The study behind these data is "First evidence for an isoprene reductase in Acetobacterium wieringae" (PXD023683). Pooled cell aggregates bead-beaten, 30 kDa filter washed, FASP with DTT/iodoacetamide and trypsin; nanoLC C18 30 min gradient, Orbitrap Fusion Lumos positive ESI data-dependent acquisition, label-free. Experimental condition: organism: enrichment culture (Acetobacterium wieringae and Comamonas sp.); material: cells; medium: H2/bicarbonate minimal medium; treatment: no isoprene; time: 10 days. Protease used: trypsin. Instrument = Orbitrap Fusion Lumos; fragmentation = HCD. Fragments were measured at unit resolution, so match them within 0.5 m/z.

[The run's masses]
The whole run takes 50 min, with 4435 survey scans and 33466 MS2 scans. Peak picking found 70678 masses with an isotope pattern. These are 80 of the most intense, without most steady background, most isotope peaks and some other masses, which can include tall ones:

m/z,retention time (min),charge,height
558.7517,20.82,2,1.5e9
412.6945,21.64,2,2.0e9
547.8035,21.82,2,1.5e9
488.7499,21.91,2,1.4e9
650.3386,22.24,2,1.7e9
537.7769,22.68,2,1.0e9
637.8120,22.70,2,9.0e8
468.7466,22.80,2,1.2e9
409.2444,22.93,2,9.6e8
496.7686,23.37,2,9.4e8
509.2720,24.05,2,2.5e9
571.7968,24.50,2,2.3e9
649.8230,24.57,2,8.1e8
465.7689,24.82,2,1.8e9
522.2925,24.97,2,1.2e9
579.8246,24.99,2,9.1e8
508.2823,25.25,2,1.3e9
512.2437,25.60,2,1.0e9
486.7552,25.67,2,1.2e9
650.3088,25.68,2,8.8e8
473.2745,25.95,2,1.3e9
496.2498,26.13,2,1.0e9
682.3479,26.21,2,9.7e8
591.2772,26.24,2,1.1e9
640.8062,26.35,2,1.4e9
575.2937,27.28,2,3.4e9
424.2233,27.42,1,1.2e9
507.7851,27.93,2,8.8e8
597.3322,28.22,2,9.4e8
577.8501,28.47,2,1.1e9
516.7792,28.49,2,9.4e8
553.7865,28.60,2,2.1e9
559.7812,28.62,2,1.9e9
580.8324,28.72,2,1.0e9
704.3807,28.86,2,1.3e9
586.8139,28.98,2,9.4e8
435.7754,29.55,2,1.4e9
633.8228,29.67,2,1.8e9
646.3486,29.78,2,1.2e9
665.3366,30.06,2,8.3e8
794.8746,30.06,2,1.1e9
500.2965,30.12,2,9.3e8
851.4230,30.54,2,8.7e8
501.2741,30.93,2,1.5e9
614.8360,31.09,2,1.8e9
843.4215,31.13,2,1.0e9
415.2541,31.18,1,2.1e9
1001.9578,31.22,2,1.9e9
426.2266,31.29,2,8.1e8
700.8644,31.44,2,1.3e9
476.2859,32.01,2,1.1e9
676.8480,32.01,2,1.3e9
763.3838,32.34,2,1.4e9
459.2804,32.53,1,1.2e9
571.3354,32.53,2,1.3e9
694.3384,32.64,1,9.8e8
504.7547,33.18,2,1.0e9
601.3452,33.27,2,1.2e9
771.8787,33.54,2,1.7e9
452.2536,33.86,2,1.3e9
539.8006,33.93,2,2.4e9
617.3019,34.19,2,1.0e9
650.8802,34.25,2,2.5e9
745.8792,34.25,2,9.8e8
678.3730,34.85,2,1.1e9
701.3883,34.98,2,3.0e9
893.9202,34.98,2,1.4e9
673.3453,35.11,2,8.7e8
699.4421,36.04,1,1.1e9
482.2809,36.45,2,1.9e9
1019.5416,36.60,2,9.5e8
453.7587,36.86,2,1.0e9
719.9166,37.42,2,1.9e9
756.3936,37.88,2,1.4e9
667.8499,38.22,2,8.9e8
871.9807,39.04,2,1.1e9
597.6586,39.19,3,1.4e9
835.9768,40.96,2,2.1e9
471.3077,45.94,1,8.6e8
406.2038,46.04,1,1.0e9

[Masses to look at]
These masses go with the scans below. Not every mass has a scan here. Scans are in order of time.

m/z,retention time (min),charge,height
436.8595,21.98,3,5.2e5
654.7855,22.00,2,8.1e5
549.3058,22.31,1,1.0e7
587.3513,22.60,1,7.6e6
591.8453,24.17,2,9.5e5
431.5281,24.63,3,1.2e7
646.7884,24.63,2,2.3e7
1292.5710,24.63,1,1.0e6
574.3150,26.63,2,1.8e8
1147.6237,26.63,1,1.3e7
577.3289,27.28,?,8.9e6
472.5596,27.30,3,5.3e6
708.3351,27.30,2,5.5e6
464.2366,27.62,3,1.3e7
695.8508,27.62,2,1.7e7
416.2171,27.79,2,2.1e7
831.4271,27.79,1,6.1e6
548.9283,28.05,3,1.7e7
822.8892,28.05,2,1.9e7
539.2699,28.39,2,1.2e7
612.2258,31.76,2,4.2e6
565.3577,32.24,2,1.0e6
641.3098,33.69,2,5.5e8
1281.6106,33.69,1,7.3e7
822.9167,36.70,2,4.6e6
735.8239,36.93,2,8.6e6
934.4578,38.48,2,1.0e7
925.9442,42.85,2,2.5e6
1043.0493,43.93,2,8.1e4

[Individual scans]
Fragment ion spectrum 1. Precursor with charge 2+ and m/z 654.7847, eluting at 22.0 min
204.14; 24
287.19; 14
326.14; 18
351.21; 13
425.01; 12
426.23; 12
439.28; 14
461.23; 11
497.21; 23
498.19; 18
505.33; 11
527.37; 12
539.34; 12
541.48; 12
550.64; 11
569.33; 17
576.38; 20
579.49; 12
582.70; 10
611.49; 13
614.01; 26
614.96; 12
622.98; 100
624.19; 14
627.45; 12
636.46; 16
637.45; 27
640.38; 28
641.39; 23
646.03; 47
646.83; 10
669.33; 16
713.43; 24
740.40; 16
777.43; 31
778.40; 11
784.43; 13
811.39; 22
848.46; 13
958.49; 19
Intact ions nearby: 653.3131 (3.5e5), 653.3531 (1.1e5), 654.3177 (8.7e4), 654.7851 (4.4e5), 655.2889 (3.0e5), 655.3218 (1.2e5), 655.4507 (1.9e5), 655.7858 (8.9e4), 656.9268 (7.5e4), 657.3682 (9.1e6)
Proposed sequence: SGSNDAHAAFM[Oxidation]GK
Match confidence: very high
Fragment ions:
646.03 → p-H2O^2+
777.43 → y7
640.38 → y6
204.14 → y2 or a3
811.39 → b9
958.49 → b10
569.33 → y5
740.40 → b8
669.33 → b7
848.46 → y8
351.21 → y3
611.49 → y12^2+
425.01 → y8^2+
539.34 → y10^2+
778.40 → y7 isotope
461.23 → b5

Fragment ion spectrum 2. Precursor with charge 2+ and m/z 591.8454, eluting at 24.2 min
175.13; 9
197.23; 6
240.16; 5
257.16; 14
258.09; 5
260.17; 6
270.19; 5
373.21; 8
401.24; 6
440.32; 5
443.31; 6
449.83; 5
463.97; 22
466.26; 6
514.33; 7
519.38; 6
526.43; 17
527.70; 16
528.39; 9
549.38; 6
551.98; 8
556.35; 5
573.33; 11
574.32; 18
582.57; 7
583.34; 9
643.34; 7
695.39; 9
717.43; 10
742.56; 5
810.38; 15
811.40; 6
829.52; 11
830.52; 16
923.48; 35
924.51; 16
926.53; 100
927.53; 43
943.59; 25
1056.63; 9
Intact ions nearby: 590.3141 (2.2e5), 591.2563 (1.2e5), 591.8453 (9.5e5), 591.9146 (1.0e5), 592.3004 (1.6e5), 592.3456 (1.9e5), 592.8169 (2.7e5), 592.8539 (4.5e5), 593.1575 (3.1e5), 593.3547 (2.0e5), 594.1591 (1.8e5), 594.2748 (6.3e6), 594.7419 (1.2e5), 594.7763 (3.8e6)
Proposed sequence: KKPSVEIPER
Match confidence: very high
Fragment ions:
926.53 → y8
927.53 → y8 isotope
463.97 → y8^2+
527.70 → y9^2+
257.16 → b2
829.52 → y7
175.13 → y1
514.33 → y4
643.34 → y5
401.24 → y3
440.32 → b8^2+
742.56 → y6
240.16 → b2-NH3

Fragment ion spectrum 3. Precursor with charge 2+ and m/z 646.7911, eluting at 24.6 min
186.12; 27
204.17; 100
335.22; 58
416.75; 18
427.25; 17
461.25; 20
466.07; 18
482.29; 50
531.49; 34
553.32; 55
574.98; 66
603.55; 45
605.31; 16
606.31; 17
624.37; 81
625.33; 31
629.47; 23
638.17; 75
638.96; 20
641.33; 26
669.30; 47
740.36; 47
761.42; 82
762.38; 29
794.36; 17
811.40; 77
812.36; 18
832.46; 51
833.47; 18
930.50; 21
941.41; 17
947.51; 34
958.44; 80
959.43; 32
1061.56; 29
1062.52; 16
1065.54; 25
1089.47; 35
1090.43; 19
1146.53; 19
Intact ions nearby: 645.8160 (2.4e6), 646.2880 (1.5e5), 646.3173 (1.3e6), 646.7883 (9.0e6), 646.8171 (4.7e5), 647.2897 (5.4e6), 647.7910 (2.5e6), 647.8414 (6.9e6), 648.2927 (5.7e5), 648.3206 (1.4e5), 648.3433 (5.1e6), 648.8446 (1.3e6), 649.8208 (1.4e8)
Against scan 1, the neutral mass is about 15.99 Da lighter. The peaks in common include that scan's b5, b7, b8, b9 and b10. Shifted by that mass: that scan's y3 to 335.22, y5 to 553.32, y6 to 624.37, y7 to 761.42, y8 to 832.46.
Proposed sequence: SGSNDAHAAFMGK
Match confidence: very high
Fragment ions:
204.17 → y2 or a3
761.42 → y7
624.37 → y6
958.44 → b10
811.40 → b9
638.17 → p-H2O^2+
574.98 → y11^2+
335.22 → y3
553.32 → y5
832.46 → y8
482.29 → y4
740.36 → b8
669.30 → b7
603.55 → y12^2+
1089.47 → b11
531.49 → y10^2+
947.51 → y9
959.43 → b10 isotope
625.33 → y6 isotope
762.38 → y7 isotope
1061.56 → y10
186.12 → y2-H2O
641.33 → a7
930.50 → y9-NH3
461.25 → b5
1090.43 → b11 isotope
1146.53 → b12
833.47 → y8 isotope
812.36 → b9 isotope
416.75 → y8^2+
606.31 → y6-H2O
794.36 → b9-NH3
941.41 → b10-NH3
1062.52 → y10 isotope

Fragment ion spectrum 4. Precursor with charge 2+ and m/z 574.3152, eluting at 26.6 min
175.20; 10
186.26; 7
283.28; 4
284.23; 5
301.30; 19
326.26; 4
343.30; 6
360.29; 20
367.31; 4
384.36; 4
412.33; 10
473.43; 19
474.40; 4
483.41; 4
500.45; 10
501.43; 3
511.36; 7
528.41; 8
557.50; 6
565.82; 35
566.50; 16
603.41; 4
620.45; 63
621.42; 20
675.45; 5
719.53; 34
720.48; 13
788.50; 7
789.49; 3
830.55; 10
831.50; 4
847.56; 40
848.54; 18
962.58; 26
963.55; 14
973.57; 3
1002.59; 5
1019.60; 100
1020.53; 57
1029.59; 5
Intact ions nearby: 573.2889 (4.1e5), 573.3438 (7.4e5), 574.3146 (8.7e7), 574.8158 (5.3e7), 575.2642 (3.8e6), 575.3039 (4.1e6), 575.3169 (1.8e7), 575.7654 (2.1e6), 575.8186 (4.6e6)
Proposed sequence: KGDQVFLGQR
Match confidence: very high
Fragment ions:
1019.60 → y9
620.45 → y5
1020.53 → y9 isotope
847.56 → y7
719.53 → y6
962.58 → y8
621.42 → y5 isotope
360.29 → y3
301.30 → b3
473.43 → y4
848.54 → y7 isotope
963.55 → y8 isotope
720.48 → y6 isotope
175.20 → y1
500.45 → a5
412.33 → b4-NH3
830.55 → y7-NH3
528.41 → b5
511.36 → b5-NH3
788.50 → b7
186.26 → b2
343.30 → y3-NH3
284.23 → b3-NH3
675.45 → b6
1002.59 → y9-NH3
283.28 → b3-H2O
603.41 → y5-NH3
474.40 → y4 isotope
831.50 → y7-NH3 isotope
973.57 → b9
789.49 → b7 isotope

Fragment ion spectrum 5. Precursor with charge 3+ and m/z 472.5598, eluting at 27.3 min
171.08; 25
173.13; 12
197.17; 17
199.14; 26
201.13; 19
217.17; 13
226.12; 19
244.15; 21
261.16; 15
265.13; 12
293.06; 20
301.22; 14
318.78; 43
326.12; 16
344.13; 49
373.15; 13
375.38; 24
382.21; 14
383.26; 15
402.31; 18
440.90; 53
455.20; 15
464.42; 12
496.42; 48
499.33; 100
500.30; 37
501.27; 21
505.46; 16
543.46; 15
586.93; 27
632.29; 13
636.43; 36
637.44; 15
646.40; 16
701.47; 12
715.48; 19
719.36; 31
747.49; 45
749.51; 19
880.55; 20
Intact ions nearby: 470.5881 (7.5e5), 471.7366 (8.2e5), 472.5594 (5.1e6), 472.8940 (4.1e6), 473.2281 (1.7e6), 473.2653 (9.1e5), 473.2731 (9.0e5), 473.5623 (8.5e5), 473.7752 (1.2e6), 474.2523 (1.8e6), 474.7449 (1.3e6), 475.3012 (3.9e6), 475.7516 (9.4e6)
Proposed sequence: ENYEMLHPTGPK
Match confidence: very high
Fragment ions:
499.33 → y5
440.90 → y8^2+
496.42 → y9-H2O^2+
318.78 → y6^2+
500.30 → y5 isotope
636.43 → y6
586.93 → b10^2+ or y10^2+
375.38 → y7^2+
244.15 → b2 or y2
880.55 → y8
749.51 → y7
226.12 → b2-H2O or y2-H2O
402.31 → y4
505.46 → y9^2+
637.44 → y6 isotope
301.22 → y3

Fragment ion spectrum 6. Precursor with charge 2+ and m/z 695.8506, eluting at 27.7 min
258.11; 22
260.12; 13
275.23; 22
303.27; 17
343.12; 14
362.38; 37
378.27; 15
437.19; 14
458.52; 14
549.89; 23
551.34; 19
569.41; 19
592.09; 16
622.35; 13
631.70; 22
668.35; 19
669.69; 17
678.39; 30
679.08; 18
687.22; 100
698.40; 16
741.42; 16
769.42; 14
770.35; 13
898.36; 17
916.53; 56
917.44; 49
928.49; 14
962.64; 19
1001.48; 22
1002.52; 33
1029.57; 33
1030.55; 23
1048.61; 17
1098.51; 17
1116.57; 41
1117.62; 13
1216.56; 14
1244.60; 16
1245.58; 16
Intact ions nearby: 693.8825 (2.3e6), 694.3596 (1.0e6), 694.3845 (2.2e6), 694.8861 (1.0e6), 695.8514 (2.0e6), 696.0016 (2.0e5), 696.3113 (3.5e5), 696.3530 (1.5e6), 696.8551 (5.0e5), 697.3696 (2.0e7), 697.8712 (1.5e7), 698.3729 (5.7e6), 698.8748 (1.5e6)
Proposed sequence: EGRPEEAFLSQK
Match confidence: very high
Fragment ions:
687.22 → p-H2O^2+
916.53 → b8
1116.57 → b10
362.38 → y3
1029.57 → b9
275.23 → y2
551.34 → b5-H2O
569.41 → b5
1098.51 → b10-H2O
1048.61 → y9
741.42 → a7
698.40 → b6
1244.60 → b11
343.12 → b3
769.42 → b7
1117.62 → b10 isotope
622.35 → y5

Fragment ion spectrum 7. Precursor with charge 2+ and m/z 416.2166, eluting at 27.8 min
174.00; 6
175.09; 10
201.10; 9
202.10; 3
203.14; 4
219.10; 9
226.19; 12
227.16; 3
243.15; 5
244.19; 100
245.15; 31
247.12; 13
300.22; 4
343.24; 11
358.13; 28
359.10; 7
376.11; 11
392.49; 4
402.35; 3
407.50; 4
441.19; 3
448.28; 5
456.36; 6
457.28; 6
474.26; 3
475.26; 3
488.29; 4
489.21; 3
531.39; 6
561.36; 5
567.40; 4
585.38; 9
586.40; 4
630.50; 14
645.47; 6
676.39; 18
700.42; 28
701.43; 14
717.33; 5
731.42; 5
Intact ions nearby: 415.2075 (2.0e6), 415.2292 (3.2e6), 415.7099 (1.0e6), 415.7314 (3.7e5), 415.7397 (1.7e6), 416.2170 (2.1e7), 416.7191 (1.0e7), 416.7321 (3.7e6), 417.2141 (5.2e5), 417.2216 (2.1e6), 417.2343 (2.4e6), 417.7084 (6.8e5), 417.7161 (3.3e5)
Proposed sequence: MDELVPK
Match confidence: high
Fragment ions:
244.19 → y2
358.13 → b3-H2O
700.42 → y6
701.43 → y6 isotope
247.12 → b2
226.19 → y2-H2O
343.24 → y3
376.11 → b3
585.38 → y5
219.10 → a2
456.36 → y4
567.40 → y5-H2O
586.40 → y5 isotope
489.21 → b4

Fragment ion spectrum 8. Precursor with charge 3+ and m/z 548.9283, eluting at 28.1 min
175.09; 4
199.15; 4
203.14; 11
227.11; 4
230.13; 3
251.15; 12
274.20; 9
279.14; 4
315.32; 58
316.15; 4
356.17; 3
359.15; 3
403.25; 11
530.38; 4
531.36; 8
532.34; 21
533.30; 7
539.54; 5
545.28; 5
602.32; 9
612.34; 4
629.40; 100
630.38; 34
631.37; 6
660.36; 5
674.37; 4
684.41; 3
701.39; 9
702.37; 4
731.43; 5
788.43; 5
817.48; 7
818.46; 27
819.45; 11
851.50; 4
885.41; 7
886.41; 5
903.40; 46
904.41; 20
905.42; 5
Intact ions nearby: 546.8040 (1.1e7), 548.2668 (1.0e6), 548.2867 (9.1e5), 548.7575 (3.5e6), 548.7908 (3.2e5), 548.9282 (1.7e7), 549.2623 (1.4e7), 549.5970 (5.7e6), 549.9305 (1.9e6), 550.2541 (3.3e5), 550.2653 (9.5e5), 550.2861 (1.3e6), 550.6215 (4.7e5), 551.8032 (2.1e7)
Proposed sequence: DNEKDVSDIPEEVR
Match confidence: very high
Fragment ions:
629.40 → y5
315.32 → y5^2+
903.40 → b8
630.38 → y5 isotope
532.34 → y4
904.41 → b8 isotope
403.25 → y3
274.20 → y2
701.39 → b6
602.32 → b5
533.30 → y4 isotope
885.41 → b8-H2O
788.43 → b7
612.34 → y5-NH3
175.09 → y1
702.37 → b6 isotope
359.15 → b3
684.41 → b6-NH3
230.13 → b2

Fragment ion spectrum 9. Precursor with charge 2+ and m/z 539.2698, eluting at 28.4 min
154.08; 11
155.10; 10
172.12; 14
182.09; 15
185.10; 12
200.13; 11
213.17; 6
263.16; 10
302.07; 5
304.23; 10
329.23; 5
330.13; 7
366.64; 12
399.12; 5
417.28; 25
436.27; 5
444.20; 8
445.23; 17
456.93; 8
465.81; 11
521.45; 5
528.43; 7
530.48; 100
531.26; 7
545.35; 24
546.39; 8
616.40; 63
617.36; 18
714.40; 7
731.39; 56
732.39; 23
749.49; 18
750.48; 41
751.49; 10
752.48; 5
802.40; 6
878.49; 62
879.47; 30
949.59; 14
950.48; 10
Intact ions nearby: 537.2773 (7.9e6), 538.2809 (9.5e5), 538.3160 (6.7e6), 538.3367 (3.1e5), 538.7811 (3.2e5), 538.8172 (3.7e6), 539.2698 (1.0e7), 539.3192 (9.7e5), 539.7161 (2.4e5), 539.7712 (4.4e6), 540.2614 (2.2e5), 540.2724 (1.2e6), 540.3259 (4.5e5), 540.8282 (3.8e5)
Proposed sequence: QAFDAQLRE
Match confidence: very high
Fragment ions:
530.48 → p-H2O^2+
616.40 → y5
878.49 → y7
731.39 → y6
879.47 → y7 isotope
417.28 → y3
545.35 → y4
732.39 → y6 isotope
617.36 → y5 isotope
445.23 → b4-NH3
182.09 → b2-H2O
172.12 → a2
949.59 → y8
200.13 → b2
465.81 → b8^2+
304.23 → y2
950.48 → y8 isotope
546.39 → y4 isotope
444.20 → b4-H2O
330.13 → b3-NH3
528.43 → y4-NH3
714.40 → y6-NH3
329.23 → b3-H2O

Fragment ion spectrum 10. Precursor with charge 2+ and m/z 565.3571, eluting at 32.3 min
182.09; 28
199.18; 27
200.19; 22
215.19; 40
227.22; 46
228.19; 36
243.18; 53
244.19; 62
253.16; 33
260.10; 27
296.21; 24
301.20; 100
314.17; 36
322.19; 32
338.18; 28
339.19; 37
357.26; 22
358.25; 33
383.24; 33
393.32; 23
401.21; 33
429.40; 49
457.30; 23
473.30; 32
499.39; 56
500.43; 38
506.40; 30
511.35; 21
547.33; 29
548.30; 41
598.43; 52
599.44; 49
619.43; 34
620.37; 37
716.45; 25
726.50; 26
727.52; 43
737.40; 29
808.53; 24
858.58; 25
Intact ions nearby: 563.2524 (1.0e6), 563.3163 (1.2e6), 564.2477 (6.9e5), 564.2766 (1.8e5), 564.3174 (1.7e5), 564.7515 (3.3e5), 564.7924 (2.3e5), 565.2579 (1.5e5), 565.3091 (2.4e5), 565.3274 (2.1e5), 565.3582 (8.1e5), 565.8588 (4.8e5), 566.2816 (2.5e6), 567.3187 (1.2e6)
Proposed sequence: IAHALLPIPGK
Match confidence: very high
Fragment ions:
301.20 → y3
619.43 → b6
473.30 → y9^2+
322.19 → b3
506.40 → b5
737.40 → y7
716.45 → b7
808.53 → y8
393.32 → b4
511.35 → y5

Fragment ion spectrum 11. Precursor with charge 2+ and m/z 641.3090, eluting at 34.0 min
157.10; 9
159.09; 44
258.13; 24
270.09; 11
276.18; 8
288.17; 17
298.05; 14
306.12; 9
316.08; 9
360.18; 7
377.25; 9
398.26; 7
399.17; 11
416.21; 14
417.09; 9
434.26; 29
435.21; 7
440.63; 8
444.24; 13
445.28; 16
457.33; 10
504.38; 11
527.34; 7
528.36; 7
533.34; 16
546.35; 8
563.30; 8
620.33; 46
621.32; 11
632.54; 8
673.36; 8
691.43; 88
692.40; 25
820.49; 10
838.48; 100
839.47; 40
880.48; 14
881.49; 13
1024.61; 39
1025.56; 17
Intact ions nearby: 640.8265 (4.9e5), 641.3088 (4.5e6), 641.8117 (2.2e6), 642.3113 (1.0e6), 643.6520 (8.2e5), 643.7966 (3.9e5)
Proposed sequence: GAEWFASVGTEK
Match confidence: very high
Fragment ions:
838.48 → y8
691.43 → y7
620.33 → y6
159.09 → Imm-W
839.47 → y8 isotope
1024.61 → y9
434.26 → y4
692.40 → y7 isotope
258.13 → b3
1025.56 → y9 isotope
533.34 → y5
416.21 → a4 or y4-H2O
444.24 → b4
621.32 → y6 isotope
820.49 → y8-H2O or a8
377.25 → y3
673.36 → y7-H2O
632.54 → p-H2O^2+
276.18 → y2
563.30 → a5
360.18 → y3-NH3
435.21 → y4 isotope

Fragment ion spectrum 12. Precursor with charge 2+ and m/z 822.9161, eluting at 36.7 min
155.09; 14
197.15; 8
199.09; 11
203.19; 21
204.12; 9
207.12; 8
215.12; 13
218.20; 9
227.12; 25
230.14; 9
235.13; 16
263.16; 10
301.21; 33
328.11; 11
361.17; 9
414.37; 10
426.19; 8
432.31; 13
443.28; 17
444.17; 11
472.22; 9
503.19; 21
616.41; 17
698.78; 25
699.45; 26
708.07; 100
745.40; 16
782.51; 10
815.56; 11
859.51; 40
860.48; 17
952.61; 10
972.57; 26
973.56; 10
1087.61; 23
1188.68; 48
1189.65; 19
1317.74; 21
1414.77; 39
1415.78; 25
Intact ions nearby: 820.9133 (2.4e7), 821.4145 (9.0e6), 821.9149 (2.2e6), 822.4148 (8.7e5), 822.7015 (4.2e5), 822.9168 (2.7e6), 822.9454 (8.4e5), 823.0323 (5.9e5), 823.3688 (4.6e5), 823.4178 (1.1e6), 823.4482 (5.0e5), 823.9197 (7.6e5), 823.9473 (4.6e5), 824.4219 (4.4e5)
Proposed sequence: VMPETDLNELAASVR
Match confidence: very high
Fragment ions:
708.07 → y13^2+
1188.68 → y11
859.51 → y8
1414.77 → y13
972.57 → y9
1415.78 → y13 isotope
1087.61 → y10
1317.74 → y12
203.19 → a2
503.19 → y5
1189.65 → y11 isotope
616.41 → y6
860.48 → y8 isotope
745.40 → y7
432.31 → y4
328.11 → b3
973.56 → y9 isotope
414.37 → y4-H2O
361.17 → y3

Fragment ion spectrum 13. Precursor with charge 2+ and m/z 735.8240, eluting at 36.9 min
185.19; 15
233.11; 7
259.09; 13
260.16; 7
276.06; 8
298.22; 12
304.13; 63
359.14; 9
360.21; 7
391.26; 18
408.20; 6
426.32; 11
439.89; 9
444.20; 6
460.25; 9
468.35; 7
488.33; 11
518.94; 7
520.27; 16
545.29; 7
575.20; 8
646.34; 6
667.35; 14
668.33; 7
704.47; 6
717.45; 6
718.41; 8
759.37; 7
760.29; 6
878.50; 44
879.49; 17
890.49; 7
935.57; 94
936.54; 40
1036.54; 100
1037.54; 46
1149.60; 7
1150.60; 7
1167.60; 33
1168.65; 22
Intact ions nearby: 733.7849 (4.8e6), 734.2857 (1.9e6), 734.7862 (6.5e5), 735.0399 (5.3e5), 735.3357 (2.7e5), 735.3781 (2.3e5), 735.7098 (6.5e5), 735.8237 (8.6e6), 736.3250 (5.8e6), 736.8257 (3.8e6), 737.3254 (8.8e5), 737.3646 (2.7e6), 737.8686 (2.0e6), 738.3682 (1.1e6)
Proposed sequence: DGMMTGPNFEMLK
Match confidence: very high
Fragment ions:
1036.54 → y9
935.57 → y8
304.13 → b3
1037.54 → y9 isotope
878.50 → y7
936.54 → y8 isotope
1167.60 → y10
1168.65 → y10 isotope
391.26 → y3
879.49 → y7 isotope
520.27 → y4
667.35 → y5
439.89 → y7^2+
575.20 → b6-H2O
276.06 → a3
468.35 → y8^2+
1149.60 → y10-H2O
668.33 → y5 isotope
518.94 → y9^2+

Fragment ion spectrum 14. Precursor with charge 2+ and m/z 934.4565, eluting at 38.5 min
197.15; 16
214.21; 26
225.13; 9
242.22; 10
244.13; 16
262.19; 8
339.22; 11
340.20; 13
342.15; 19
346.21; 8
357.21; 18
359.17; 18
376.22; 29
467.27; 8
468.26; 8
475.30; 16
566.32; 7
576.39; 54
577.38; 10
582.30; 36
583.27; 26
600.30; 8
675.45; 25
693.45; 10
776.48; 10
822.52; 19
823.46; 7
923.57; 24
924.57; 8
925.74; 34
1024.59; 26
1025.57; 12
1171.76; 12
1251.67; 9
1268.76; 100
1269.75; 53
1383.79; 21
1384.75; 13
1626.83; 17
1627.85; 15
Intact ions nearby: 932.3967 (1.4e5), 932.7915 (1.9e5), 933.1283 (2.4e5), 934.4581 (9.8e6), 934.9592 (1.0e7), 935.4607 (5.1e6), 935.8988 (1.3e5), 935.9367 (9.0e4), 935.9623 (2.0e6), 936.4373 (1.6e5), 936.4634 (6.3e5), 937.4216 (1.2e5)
Proposed sequence: QLDQDPFTTFVTVNDK
Match confidence: very high
Fragment ions:
1268.76 → y11
576.39 → y5
1269.75 → y11 isotope
582.30 → b5-H2O
925.74 → p-H2O^2+
376.22 → y3
214.21 → a2
1024.59 → y9
675.45 → y6
923.57 → y8
1383.79 → y12
822.52 → y7
359.17 → y3-NH3
357.21 → b3
1626.83 → y14
244.13 → y2-H2O
475.30 → y4
1627.85 → y14 isotope
340.20 → b3-NH3
1384.75 → y12 isotope
1025.57 → y9 isotope
1171.76 → y10
339.22 → b3-H2O
577.38 → y5 isotope
242.22 → b2
225.13 → b2-NH3
1251.67 → y11-NH3
262.19 → y2
600.30 → b5
924.57 → y8 isotope
468.26 → b4-NH3
467.27 → b4-H2O
823.46 → y7 isotope

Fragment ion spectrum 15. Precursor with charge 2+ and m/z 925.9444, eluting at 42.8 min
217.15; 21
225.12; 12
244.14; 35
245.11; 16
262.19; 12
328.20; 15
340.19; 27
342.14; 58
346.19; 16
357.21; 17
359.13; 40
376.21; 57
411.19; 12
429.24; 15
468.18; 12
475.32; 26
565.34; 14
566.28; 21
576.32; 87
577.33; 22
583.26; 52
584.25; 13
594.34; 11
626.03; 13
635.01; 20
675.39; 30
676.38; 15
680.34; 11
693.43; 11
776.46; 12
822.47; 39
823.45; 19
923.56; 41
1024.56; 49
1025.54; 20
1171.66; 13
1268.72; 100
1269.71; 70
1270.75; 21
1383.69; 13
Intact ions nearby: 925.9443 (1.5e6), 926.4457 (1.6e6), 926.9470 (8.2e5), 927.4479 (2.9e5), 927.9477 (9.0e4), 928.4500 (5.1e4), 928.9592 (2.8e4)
Relative to scan 14, this peptide measures about 17.02 Da lighter. Shared peaks include scan 14's y5, y6, y7, y8, y9, y10, y11 and y12. Moved by the same mass: that scan's b2 to 225.12, b3 to 340.19, b5 to 583.26.
Proposed sequence: [Gln->pyro-Glu]-QLDQDPFTTFVTVNDK
Match confidence: very high
Fragment ions:
1268.72 → y11
576.32 → y5
1269.71 → y11 isotope
376.21 → y3
583.26 → b5
1024.56 → y9
923.56 → y8
822.47 → y7
244.14 → y2-H2O
675.39 → y6
340.19 → b3
475.32 → y4
577.33 → y5 isotope
566.28 → b5-NH3
1025.54 → y9 isotope
635.01 → y11^2+
823.45 → y7 isotope
676.38 → y6 isotope
565.34 → b5-H2O
1383.69 → y12
584.25 → b5 isotope
1171.66 → y10
626.03 → y11-H2O^2+
468.18 → b4
262.19 → y2
225.12 → b2
680.34 → b6

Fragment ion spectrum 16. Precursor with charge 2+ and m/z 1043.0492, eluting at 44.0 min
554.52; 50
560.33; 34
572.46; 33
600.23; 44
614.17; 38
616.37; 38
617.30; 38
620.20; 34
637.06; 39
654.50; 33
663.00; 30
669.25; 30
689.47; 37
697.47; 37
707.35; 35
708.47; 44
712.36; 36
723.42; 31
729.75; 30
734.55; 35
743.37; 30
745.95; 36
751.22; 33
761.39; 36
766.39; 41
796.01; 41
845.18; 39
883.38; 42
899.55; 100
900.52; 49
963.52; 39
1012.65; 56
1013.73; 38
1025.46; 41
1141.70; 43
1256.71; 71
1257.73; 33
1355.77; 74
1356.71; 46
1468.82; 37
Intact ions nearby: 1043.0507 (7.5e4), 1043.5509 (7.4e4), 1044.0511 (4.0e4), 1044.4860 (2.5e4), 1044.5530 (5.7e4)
Proposed sequence: NGLSNMLVDELPLESLVNK
Match confidence: very high
Fragment ions:
899.55 → y8
1355.77 → y12
1256.71 → y11
1012.65 → y9
900.52 → y8 isotope
1356.71 → y12 isotope
600.23 → b6-NH3
1141.70 → y10
617.30 → b6
1013.73 → y9 isotope
689.47 → y6
1468.82 → y13
712.36 → b7-H2O
560.33 → y5
1257.73 → y11 isotope

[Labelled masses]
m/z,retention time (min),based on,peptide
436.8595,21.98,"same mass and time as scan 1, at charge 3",SGSNDAHAAFM[Oxidation]GK
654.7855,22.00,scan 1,SGSNDAHAAFM[Oxidation]GK
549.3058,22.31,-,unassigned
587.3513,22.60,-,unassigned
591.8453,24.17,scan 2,KKPSVEIPER
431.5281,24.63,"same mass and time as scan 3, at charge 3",SGSNDAHAAFMGK
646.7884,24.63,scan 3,SGSNDAHAAFMGK
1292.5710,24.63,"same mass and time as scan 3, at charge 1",SGSNDAHAAFMGK
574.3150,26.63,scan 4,KGDQVFLGQR
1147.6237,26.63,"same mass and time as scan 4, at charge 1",KGDQVFLGQR
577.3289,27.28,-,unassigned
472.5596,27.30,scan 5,ENYEMLHPTGPK
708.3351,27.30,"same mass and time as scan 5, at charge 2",ENYEMLHPTGPK
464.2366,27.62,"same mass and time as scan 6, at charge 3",EGRPEEAFLSQK
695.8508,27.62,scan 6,EGRPEEAFLSQK
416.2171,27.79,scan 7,MDELVPK
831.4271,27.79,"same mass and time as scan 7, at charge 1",MDELVPK
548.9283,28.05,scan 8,DNEKDVSDIPEEVR
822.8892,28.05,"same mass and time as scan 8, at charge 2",DNEKDVSDIPEEVR
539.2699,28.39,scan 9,QAFDAQLRE
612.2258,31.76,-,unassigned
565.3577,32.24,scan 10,IAHALLPIPGK
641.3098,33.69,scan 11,GAEWFASVGTEK
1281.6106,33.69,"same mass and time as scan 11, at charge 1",GAEWFASVGTEK
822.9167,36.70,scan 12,VMPETDLNELAASVR
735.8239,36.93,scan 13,DGMMTGPNFEMLK
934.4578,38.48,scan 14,QLDQDPFTTFVTVNDK
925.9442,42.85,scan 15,[Gln->pyro-Glu]-QLDQDPFTTFVTVNDK
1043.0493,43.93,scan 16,NGLSNMLVDELPLESLVNK